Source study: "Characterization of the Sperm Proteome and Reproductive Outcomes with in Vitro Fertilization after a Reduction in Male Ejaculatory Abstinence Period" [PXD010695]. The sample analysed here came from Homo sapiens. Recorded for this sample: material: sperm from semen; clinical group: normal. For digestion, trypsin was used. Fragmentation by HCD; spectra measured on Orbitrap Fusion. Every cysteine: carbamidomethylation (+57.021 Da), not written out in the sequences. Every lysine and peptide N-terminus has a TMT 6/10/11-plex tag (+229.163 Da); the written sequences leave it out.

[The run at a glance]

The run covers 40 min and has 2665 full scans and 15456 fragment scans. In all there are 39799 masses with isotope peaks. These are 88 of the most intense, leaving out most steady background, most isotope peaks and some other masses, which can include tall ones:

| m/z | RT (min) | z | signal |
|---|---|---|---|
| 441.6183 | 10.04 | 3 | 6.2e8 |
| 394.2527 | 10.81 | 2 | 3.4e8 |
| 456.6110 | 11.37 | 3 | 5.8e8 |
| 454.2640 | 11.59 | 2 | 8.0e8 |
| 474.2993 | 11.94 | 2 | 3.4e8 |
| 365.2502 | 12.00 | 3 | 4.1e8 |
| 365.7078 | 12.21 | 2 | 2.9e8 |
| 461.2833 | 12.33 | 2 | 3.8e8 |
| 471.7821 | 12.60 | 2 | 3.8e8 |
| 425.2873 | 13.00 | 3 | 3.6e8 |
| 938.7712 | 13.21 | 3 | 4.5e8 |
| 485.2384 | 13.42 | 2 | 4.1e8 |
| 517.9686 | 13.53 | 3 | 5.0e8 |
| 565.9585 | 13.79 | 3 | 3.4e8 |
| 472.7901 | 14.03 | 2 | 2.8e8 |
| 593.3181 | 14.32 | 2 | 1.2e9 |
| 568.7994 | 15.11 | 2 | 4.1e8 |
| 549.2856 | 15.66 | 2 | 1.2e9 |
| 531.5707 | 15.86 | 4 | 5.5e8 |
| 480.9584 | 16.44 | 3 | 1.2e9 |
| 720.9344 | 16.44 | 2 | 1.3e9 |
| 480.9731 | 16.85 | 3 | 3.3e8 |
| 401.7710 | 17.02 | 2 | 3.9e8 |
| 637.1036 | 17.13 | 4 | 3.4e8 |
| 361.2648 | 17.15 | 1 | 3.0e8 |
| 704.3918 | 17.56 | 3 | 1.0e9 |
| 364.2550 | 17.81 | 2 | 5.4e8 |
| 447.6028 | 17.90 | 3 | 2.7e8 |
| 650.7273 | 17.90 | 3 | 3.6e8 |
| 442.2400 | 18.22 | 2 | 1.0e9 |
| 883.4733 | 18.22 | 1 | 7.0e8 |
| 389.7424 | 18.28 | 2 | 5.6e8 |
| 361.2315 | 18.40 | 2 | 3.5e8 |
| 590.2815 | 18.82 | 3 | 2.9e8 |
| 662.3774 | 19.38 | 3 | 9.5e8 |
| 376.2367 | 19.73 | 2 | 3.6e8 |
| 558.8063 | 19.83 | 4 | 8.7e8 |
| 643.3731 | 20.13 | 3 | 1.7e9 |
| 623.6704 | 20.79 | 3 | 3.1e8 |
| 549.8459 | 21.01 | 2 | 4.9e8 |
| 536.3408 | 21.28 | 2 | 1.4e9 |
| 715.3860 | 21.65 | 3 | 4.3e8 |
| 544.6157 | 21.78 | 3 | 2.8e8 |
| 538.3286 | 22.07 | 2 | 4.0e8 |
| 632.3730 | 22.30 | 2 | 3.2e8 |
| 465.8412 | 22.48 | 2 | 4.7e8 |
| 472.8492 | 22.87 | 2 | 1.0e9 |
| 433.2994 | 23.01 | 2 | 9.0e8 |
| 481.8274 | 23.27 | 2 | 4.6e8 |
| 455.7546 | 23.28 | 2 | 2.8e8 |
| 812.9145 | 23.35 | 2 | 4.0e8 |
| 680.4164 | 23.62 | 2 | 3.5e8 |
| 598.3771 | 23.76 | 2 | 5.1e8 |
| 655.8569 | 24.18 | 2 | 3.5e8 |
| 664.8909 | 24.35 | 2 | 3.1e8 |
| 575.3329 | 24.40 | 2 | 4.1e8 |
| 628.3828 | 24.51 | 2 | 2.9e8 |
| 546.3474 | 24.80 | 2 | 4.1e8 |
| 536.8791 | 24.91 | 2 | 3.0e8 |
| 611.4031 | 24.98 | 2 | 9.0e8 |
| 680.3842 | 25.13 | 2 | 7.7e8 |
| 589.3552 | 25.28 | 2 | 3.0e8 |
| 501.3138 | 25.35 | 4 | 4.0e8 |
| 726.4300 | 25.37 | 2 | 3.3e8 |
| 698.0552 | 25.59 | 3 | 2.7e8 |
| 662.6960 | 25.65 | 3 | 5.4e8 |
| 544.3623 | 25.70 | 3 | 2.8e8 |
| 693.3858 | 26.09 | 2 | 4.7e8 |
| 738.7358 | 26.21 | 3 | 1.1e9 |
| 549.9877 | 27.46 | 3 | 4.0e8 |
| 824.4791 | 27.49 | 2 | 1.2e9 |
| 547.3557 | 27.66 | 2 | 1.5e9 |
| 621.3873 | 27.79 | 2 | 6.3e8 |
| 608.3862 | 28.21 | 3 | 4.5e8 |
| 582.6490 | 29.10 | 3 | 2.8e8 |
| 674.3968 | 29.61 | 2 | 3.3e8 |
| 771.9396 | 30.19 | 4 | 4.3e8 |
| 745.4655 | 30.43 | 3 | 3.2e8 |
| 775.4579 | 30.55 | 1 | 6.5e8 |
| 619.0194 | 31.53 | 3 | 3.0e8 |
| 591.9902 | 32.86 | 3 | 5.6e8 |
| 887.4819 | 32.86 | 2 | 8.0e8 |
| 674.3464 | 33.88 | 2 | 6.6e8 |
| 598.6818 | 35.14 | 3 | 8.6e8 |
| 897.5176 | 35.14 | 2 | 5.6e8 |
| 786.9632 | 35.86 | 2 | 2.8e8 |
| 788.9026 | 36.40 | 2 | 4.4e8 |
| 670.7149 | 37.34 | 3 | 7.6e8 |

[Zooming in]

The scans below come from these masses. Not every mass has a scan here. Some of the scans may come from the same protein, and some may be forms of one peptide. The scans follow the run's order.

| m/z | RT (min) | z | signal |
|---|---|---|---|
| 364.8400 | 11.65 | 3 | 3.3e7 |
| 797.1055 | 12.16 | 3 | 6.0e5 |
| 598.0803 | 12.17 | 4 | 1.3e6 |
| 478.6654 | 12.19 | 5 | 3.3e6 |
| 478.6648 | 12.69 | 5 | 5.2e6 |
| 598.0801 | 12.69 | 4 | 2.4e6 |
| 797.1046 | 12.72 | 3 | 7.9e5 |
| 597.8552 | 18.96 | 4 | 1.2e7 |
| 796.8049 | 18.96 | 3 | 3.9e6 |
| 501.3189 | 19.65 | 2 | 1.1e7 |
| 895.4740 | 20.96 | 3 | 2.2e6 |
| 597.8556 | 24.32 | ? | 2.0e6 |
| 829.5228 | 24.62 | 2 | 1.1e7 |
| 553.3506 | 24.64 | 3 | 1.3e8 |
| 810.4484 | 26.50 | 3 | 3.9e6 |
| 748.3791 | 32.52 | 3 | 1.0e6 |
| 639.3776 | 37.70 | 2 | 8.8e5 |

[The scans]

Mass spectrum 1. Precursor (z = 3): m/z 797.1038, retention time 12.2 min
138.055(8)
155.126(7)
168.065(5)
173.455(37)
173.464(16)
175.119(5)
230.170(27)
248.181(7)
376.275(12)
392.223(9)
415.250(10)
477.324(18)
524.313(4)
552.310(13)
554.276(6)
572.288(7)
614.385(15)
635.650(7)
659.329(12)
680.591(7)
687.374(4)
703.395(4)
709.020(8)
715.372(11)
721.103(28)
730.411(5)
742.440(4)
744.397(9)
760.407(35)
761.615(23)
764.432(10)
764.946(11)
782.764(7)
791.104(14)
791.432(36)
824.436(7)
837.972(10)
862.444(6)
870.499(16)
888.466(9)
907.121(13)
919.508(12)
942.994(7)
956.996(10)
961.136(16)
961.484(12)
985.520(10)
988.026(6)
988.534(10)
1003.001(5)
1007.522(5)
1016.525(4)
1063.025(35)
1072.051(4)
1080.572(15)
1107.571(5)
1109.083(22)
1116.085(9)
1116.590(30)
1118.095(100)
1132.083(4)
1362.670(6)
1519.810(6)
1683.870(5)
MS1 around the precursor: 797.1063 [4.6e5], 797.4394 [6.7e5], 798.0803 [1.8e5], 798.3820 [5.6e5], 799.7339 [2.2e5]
Explained peaks: 376.275 = y1, 477.324 = y2, 614.385 = y3, 742.440 = y4, 870.499 = y5, 985.520 = y6, 764.432 = y9(2+), 837.972 = y10(2+), 919.508 = y11(2+), 988.026 = y12(2+), 415.250 = b2, 552.310 = b3, 715.372 = b4, 862.444 = b5, 1519.810 = b9, 760.407 = b9(2+), 824.436 = b10(2+), 888.466 = b11(2+), 956.996 = b12(2+), 1007.522 = b13(2+), 524.313 = a3, 687.374 = a4, 791.104 = precursor-H2O(3+), 791.432 = precursor-NH3(3+), 230.170 = intact tag, 988.534 = y12(2+) M+1
Possible sequences:
  GQHYFGQKDQQHTK: 99%

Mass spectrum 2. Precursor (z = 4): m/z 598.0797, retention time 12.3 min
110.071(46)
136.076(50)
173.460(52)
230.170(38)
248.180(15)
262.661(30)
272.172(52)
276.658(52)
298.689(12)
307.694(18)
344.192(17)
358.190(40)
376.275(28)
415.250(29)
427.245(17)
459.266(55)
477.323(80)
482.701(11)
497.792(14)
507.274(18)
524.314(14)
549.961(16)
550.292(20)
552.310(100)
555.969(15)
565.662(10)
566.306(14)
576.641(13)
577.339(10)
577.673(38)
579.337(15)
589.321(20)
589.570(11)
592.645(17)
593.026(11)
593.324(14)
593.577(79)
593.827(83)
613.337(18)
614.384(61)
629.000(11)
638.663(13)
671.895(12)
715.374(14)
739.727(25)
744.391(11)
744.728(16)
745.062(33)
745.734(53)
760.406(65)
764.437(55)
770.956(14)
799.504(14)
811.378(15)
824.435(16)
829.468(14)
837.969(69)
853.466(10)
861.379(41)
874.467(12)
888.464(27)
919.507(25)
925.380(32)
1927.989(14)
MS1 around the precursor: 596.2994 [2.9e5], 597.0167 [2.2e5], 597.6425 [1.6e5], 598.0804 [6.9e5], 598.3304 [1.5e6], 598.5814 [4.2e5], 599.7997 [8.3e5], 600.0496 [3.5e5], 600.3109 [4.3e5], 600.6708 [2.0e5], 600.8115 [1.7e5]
Same neutral mass as scan 1, at another charge and at about the same time. Recurring here: scan 1's b10(2+), b11(2+), y1, y2, y3, y9(2+), y10(2+) and y11(2+).
Explained peaks: 376.275 = y1, 477.323 = y2, 614.384 = y3, 307.694 = y3(2+), 671.895 = y7(2+), 764.437 = y9(2+), 837.969 = y10(2+), 919.507 = y11(2+), 613.337 = y11(3+), 415.250 = b2, 552.310 = b3, 276.658 = b3(2+), 715.374 = b4, 358.190 = b4(2+), 760.406 = b9(2+), 507.274 = b9(3+), 824.435 = b10(2+), 549.961 = b10(3+), 888.464 = b11(2+), 592.645 = b11(3+), 298.689 = y3-H2O(2+), 853.466 = y5-NH3, 524.314 = a3, 593.577 = precursor-H2O(4+), 593.827 = precursor-NH3(4+), 110.071 = Imm-H, 136.076 = Imm-Y, 230.170 = intact tag, 550.292 = b10(3+) M+1
Possible sequences:
  GQHYFGQKDQQHTK: 99%

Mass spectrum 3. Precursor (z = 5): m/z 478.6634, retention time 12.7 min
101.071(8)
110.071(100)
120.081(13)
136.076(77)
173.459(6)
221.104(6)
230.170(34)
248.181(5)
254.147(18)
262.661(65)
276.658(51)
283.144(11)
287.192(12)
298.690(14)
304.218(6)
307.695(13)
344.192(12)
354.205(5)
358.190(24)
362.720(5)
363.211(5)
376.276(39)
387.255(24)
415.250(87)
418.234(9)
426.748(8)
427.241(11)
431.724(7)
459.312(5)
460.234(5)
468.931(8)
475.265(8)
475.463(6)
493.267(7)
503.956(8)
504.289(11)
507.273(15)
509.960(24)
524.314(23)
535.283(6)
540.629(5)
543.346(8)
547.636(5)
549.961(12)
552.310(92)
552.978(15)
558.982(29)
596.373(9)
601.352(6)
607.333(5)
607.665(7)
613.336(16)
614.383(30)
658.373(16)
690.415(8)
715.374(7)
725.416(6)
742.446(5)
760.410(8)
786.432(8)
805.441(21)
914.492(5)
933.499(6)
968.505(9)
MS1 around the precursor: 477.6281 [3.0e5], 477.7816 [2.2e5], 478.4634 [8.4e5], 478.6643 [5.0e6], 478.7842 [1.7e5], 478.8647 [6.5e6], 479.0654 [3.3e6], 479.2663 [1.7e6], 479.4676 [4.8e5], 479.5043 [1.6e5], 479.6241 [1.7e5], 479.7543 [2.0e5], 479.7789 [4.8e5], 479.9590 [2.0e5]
The same neutral mass as scan 1, at another charge and at about the same time. Shared peaks include scan 1's b2, b3, b4, b9(2+), y1, y3 and y4.
Explained peaks: 376.276 = y1, 614.383 = y3, 307.695 = y3(2+), 742.446 = y4, 493.267 = y6(2+), 509.960 = y9(3+), 558.982 = y10(3+), 613.336 = y11(3+), 287.192 = b1, 415.250 = b2, 552.310 = b3, 276.658 = b3(2+), 715.374 = b4, 358.190 = b4(2+), 431.724 = b5(2+), 460.234 = b6(2+), 468.931 = b8(3+), 760.410 = b9(2+), 507.273 = b9(3+), 549.961 = b10(3+), 459.312 = y2-H2O, 596.373 = y3-H2O, 298.690 = y3-H2O(2+), 725.416 = y4-NH3, 362.720 = y4-H2O(2+), 363.211 = y4-NH3(2+), 426.748 = y5-H2O(2+), 427.241 = y5-NH3(2+), 968.505 = y6-NH3, 535.283 = b3-NH3, 387.255 = a2, 524.314 = a3, 475.265 = precursor-NH3(5+), 543.346 = internal GQK, 601.352 = internal QKD, 658.373 = internal GQKD, 690.415 = internal FGQK, 101.071 = Imm-Q, 110.071 = Imm-H, 120.081 = Imm-F, 136.076 = Imm-Y, 230.170 = intact tag, 475.463 = precursor-NH3(5+) M+1
Possible sequences:
  GQHYFGQKDQQHTK: 99%

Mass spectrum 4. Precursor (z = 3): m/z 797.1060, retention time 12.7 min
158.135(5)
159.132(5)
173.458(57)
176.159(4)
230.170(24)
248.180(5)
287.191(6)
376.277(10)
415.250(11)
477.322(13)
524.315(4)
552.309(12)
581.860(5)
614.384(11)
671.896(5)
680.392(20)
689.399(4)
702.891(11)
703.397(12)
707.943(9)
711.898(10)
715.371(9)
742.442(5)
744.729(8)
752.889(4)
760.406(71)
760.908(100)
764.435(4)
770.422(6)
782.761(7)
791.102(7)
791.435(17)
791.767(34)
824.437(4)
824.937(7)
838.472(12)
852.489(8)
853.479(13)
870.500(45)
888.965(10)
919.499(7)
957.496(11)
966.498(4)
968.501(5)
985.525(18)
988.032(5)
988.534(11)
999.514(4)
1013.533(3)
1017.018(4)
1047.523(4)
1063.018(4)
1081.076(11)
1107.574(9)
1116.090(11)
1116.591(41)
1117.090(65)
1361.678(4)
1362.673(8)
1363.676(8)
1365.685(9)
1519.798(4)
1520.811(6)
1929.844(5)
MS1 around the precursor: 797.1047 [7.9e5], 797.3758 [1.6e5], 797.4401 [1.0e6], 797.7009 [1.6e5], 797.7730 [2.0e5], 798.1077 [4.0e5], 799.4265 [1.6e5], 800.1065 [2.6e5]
Same neutral mass as scan 2, in a different charge state and at about the same time. Recurring here: that scan's b9(2+), b10(2+), y1, y2, y3, y7(2+), y9(2+) and y11(2+).
Explained peaks: 376.277 = y1, 477.322 = y2, 614.384 = y3, 742.442 = y4, 870.500 = y5, 985.525 = y6, 671.896 = y7(2+), 764.435 = y9(2+), 919.499 = y11(2+), 988.032 = y12(2+), 287.191 = b1, 415.250 = b2, 552.309 = b3, 715.371 = b4, 1047.523 = b7, 702.891 = b8(2+), 1519.798 = b9, 760.406 = b9(2+), 824.437 = b10(2+), 852.489 = y5-H2O, 853.479 = y5-NH3, 968.501 = y6-NH3, 524.315 = a3, 791.102 = precursor-H2O(3+), 791.435 = precursor-NH3(3+), 230.170 = intact tag, 703.397 = b8(2+) M+1, 760.908 = b9(2+) M+1, 791.767 = precursor-NH3(3+) M+1, 824.937 = b10(2+) M+1, 988.534 = y12(2+) M+1, 1520.811 = b9 M+1
Possible sequences:
  GQHYFGQKDQQHTK: 99%

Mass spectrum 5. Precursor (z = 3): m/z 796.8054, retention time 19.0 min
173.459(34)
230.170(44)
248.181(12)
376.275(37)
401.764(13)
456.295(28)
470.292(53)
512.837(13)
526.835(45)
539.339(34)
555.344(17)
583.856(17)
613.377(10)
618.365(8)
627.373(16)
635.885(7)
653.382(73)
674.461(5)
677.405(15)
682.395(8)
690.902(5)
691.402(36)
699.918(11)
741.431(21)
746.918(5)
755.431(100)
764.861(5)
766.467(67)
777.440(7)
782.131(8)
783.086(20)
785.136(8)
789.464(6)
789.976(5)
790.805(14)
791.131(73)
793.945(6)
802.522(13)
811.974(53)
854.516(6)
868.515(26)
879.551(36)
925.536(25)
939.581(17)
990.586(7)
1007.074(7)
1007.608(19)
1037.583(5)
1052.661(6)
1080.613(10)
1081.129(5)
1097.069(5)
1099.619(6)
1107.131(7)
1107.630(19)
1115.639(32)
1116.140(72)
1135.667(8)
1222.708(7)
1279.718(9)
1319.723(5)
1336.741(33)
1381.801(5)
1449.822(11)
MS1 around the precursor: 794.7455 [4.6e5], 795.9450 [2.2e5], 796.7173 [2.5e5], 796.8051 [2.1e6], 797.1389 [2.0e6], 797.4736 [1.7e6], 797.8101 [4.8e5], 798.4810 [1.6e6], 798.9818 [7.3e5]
Explained peaks: 376.275 = y1, 539.339 = y2, 653.382 = y3, 766.467 = y4, 879.551 = y5, 1007.608 = y6, 1135.667 = y7, 1222.708 = y8, 1279.718 = y9, 1336.741 = y10, 1449.822 = y11, 793.945 = y12(2+), 674.461 = b2, 802.522 = b3, 401.764 = b3(2+), 939.581 = b4, 470.292 = b4(2+), 1052.661 = b5, 526.835 = b5(2+), 555.344 = b6(2+), 583.856 = b7(2+), 627.373 = b8(2+), 1381.801 = b9, 691.402 = b9(2+), 755.431 = b10(2+), 811.974 = b11(2+), 868.515 = b12(2+), 925.536 = b13(2+), 1007.074 = b14(2+), 990.586 = y6-NH3, 1319.723 = y10-NH3, 618.365 = b8-H2O(2+), 682.395 = b9-H2O(2+), 746.918 = b10-NH3(2+), 790.805 = precursor-H2O(3+), 791.131 = precursor-NH3(3+), 230.170 = intact tag
Possible sequences:
  SKQHLGGSQQLLNYK: 99%

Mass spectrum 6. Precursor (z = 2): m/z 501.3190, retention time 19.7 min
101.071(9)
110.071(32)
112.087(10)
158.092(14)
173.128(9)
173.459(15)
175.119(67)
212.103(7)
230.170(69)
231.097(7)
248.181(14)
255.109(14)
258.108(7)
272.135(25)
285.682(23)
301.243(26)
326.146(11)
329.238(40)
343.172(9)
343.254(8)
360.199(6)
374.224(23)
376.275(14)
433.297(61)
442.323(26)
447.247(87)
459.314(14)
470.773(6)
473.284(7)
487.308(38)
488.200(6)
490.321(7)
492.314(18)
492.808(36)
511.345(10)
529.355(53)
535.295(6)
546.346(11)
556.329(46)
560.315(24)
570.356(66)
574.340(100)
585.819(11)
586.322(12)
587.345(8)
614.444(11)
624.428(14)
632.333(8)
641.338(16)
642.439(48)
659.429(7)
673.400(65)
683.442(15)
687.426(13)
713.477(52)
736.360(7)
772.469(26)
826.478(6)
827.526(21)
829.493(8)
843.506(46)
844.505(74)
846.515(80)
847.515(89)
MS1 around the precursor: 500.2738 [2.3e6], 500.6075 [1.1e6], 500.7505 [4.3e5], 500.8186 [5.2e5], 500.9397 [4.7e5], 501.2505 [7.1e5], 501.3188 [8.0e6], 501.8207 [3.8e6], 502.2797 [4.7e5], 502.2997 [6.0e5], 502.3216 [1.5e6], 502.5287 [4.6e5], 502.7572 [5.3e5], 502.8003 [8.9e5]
Explained peaks: 175.119 = y1, 360.199 = y3, 473.284 = y4, 560.315 = y5, 673.400 = y6, 329.238 = b1, 442.323 = b2, 529.355 = b3, 642.439 = b4, 713.477 = b5, 827.526 = b6, 158.092 = y1-NH3, 272.135 = y2-NH3, 343.172 = y3-NH3, 511.345 = b3-H2O, 624.428 = b4-H2O, 301.243 = a1, 614.444 = a4, 492.314 = precursor-H2O(2+), 492.808 = precursor-NH3(2+), 112.087 = Imm-R-NH3, 230.170 = intact tag
Possible sequences:
  VISIANR: 99%

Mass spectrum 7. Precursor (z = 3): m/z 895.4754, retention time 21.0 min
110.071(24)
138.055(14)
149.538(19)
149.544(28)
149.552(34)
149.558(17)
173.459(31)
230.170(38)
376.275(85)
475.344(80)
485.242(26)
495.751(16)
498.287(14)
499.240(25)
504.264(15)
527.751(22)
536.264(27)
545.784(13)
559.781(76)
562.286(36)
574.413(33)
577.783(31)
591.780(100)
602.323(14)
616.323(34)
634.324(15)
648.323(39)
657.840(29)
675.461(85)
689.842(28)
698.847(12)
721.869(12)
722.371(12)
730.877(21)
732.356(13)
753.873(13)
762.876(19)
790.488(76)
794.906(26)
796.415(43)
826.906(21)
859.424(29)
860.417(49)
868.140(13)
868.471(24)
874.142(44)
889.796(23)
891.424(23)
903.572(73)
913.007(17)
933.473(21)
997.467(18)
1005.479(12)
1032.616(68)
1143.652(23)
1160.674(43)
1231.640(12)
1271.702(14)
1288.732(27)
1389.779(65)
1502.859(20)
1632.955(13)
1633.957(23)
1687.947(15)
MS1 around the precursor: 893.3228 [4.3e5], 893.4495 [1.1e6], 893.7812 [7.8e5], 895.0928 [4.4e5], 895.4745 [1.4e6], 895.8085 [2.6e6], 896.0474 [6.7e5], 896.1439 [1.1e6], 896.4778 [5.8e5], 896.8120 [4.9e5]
Explained peaks: 376.275 = y1, 475.344 = y2, 574.413 = y3, 675.461 = y4, 790.488 = y5, 903.572 = y6, 1032.616 = y7, 1160.674 = y8, 1288.732 = y9, 1389.779 = y10, 1502.859 = y11, 1687.947 = y13, 913.007 = y14(2+), 562.286 = b4, 732.356 = b6, 860.417 = b7, 997.467 = b8, 499.240 = b8(2+), 527.751 = b9(2+), 591.780 = b10(2+), 648.323 = b11(2+), 698.847 = b12(2+), 762.876 = b13(2+), 826.906 = b14(2+), 891.424 = b15(2+), 1005.479 = b17(2+), 1143.652 = y8-NH3, 1271.702 = y9-NH3, 498.287 = b4-CH4SO, 796.415 = b7-CH4SO, 933.473 = b8-CH4SO, 1231.640 = b11-CH4SO, 689.842 = b12-H2O(2+), 753.873 = b13-H2O(2+), 874.142 = precursor-CH4SO(3+), 889.796 = precursor-NH3(3+), 110.071 = Imm-H, 230.170 = intact tag
Possible sequences:
  GAGM[Oxidation]P[Oxidation]GQHGQITQQELDTVVK: 75%

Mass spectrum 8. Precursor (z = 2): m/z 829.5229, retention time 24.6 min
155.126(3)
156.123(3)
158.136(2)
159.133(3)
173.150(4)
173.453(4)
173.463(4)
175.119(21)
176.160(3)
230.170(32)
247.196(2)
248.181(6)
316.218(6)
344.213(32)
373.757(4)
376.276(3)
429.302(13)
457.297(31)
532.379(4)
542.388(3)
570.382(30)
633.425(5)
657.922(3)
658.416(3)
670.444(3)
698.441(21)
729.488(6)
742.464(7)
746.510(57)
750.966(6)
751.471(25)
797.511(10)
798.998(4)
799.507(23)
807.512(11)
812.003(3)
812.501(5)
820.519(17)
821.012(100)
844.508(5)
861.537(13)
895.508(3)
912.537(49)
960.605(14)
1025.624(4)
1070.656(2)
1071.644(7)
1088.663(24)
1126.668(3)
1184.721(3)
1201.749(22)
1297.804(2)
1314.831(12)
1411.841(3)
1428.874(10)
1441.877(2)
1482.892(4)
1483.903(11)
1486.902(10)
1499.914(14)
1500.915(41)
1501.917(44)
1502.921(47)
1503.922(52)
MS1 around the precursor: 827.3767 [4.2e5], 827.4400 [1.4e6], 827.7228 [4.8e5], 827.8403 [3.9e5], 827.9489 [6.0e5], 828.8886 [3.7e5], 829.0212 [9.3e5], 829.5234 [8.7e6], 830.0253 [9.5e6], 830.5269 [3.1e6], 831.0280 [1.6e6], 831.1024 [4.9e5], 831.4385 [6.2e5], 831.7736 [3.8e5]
Explained peaks: 175.119 = y1, 532.379 = y2, 633.425 = y3, 746.510 = y4, 861.537 = y5, 960.605 = y6, 1088.663 = y7, 1201.749 = y8, 1314.831 = y9, 657.922 = y9(2+), 344.213 = b1, 457.297 = b2, 570.382 = b3, 698.441 = b4, 797.511 = b5, 912.537 = b6, 1025.624 = b7, 1126.668 = b8, 742.464 = b9(2+), 729.488 = y4-NH3, 844.508 = y5-NH3, 1070.656 = y7-H2O, 1071.644 = y7-NH3, 1184.721 = y8-NH3, 1297.804 = y9-NH3, 895.508 = b6-NH3, 316.218 = a1, 429.302 = a2, 542.388 = a3, 670.444 = a4, 820.519 = precursor-H2O(2+), 821.012 = precursor-NH3(2+), 230.170 = intact tag
Possible sequences:
  NLLQVDLTKR: 99%

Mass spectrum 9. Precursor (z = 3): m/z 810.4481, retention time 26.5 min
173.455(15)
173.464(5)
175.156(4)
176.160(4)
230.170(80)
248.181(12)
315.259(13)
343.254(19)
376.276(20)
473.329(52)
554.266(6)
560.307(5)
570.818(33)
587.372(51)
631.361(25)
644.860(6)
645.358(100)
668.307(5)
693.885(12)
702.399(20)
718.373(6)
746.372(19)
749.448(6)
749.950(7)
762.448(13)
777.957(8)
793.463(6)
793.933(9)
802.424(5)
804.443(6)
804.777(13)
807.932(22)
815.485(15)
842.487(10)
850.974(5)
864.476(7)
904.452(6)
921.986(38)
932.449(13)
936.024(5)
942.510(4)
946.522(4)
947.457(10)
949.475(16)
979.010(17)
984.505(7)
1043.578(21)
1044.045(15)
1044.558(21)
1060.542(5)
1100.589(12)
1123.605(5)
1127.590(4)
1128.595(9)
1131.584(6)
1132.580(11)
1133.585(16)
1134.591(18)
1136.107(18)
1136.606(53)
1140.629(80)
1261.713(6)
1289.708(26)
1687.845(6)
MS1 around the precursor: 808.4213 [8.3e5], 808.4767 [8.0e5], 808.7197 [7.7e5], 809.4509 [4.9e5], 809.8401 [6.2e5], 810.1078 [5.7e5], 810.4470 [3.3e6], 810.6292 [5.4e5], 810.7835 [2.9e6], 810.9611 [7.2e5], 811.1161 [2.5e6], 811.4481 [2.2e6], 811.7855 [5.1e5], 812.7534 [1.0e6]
Explained peaks: 376.276 = y1, 473.329 = y2, 587.372 = y3, 702.399 = y4, 815.485 = y5, 946.522 = y6, 1043.578 = y7, 1140.629 = y8, 570.818 = y8(2+), 749.448 = y9(2+), 842.487 = y10(2+), 1044.045 = y14(2+), 343.254 = b1, 560.307 = b3, 746.372 = b5, 932.449 = b6, 1289.708 = b7, 645.358 = b7(2+), 693.885 = b8(2+), 807.932 = b10(2+), 864.476 = b11(2+), 921.986 = b12(2+), 979.010 = b13(2+), 1123.605 = y8-NH3, 315.259 = a1, 718.373 = a5, 904.452 = a6, 1261.713 = a7, 804.443 = precursor-H2O(3+), 804.777 = precursor-NH3(3+), 554.266 = internal PPMID, 668.307 = internal PPMIDN, 230.170 = intact tag, 749.950 = y9(2+) M+1
Possible sequences:
  IGCGEWKPPMIDNPK: 99%

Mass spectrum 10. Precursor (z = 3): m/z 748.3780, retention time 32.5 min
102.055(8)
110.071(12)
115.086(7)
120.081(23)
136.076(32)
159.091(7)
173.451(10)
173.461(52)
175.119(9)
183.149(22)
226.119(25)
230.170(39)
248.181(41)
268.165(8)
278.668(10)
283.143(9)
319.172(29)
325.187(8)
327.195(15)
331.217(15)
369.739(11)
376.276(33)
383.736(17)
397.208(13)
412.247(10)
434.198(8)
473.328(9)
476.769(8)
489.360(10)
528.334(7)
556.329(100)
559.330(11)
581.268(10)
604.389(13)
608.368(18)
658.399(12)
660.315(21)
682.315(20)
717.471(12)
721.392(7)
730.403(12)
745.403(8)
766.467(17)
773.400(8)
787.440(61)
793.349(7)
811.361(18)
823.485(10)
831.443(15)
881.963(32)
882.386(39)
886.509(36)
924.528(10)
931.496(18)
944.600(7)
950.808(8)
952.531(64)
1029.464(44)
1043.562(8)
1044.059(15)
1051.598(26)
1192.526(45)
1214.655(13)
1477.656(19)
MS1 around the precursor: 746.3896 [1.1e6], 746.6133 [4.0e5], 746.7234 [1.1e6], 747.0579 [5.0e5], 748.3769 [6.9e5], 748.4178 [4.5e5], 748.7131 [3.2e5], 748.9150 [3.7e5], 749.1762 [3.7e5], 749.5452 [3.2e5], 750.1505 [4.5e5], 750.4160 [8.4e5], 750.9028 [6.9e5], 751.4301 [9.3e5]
Explained peaks: 175.119 = y1, 319.172 = y3, 434.198 = y4, 581.268 = y5, 682.315 = y6, 811.361 = y7, 882.386 = y8, 1029.464 = y9, 1192.526 = y10, 1477.656 = y13, 331.217 = b1, 556.329 = b3, 766.467 = b5, 823.485 = b6, 952.531 = b7, 1051.598 = b8, 1214.655 = b9, 793.349 = y7-H2O, 528.334 = a3, 226.119 = internal PQ, 268.165 = internal PIG, 397.208 = internal PIGE, 102.055 = Imm-E, 120.081 = Imm-F, 136.076 = Imm-Y, 230.170 = intact tag
Possible sequences:
  TPQPIGEVYFAETFDSGR: 99%

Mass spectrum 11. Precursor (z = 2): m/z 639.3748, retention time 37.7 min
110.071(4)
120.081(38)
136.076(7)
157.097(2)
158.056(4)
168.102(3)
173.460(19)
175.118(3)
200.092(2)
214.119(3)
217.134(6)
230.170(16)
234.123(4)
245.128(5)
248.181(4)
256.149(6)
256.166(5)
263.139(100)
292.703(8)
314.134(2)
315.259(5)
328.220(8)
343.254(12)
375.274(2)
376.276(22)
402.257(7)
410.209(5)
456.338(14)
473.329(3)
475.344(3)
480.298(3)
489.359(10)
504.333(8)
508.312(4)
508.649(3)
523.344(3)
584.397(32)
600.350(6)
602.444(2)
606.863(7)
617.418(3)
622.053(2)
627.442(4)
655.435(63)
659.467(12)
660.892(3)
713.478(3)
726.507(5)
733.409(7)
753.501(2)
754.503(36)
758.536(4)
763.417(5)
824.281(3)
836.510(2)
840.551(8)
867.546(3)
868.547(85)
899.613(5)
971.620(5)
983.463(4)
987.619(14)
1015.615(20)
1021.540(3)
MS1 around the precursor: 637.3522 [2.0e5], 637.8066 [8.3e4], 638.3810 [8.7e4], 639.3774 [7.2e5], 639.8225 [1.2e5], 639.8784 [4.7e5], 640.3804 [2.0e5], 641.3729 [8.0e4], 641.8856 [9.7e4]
Explained peaks: 263.139 = y2, 410.209 = y3, 343.254 = b1, 456.338 = b2, 584.397 = b3, 655.435 = b4, 754.503 = b5, 868.547 = b6, 1015.615 = b7, 245.128 = y2-H2O, 315.259 = a1, 627.442 = a4, 726.507 = a5, 840.551 = a6, 987.619 = a7, 214.119 = internal VN, 120.081 = Imm-F, 230.170 = intact tag
Possible sequences:
  ILQAVNFPF: 99%

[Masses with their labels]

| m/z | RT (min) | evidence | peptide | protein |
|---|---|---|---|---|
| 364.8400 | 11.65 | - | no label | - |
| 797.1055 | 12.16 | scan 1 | GQHYFGQKDQQHTK | SEMG2 |
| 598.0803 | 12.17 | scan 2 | GQHYFGQKDQQHTK | SEMG2 |
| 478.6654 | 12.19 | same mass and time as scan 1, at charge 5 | GQHYFGQKDQQHTK | SEMG2 |
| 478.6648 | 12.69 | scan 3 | GQHYFGQKDQQHTK | SEMG2 |
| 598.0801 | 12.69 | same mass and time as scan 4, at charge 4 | GQHYFGQKDQQHTK | SEMG2 |
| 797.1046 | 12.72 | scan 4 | GQHYFGQKDQQHTK | SEMG2 |
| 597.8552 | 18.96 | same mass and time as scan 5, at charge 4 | SKQHLGGSQQLLNYK | SEMG2 |
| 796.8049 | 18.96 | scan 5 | SKQHLGGSQQLLNYK | SEMG2 |
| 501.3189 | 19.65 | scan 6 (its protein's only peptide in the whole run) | VISIANR | BCL2L14 (rests on one peptide) |
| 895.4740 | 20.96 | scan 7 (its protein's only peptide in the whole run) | GAGM[Oxidation]P[Oxidation]GQHGQITQQELDTVVK (uncertain) | LMAN1, if the peptide is right (rests on one peptide) |
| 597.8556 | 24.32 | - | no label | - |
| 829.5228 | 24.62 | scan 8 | NLLQVDLTKR | PRKACA (or a close relative) |
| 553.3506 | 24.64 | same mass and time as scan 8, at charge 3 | NLLQVDLTKR | PRKACA (or a close relative) |
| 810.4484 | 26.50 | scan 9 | IGCGEWKPPMIDNPK | CLGN |
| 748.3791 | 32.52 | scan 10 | TPQPIGEVYFAETFDSGR | CLGN |
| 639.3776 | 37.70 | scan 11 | ILQAVNFPF | PRKACA (or a close relative) |

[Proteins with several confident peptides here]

- Scans 1, 2, 3, 4 and 5: 2 peptides of Semenogelin-2 (SEMG2, Q02383). These scans cover residues 45-58 and 96-110 of its 582 residues.
- Scans 8 and 11: 2 peptides of cAMP-dependent protein kinase catalytic subunit alpha (PRKACA, P17612). These scans cover residues 95-103 and 272-281 of its 351 residues. Each could also come from a close relative.
- Scans 9 and 10: 2 peptides of Calmegin (CLGN, O14967). These scans cover residues 53-70 and 353-367 of its 610 residues.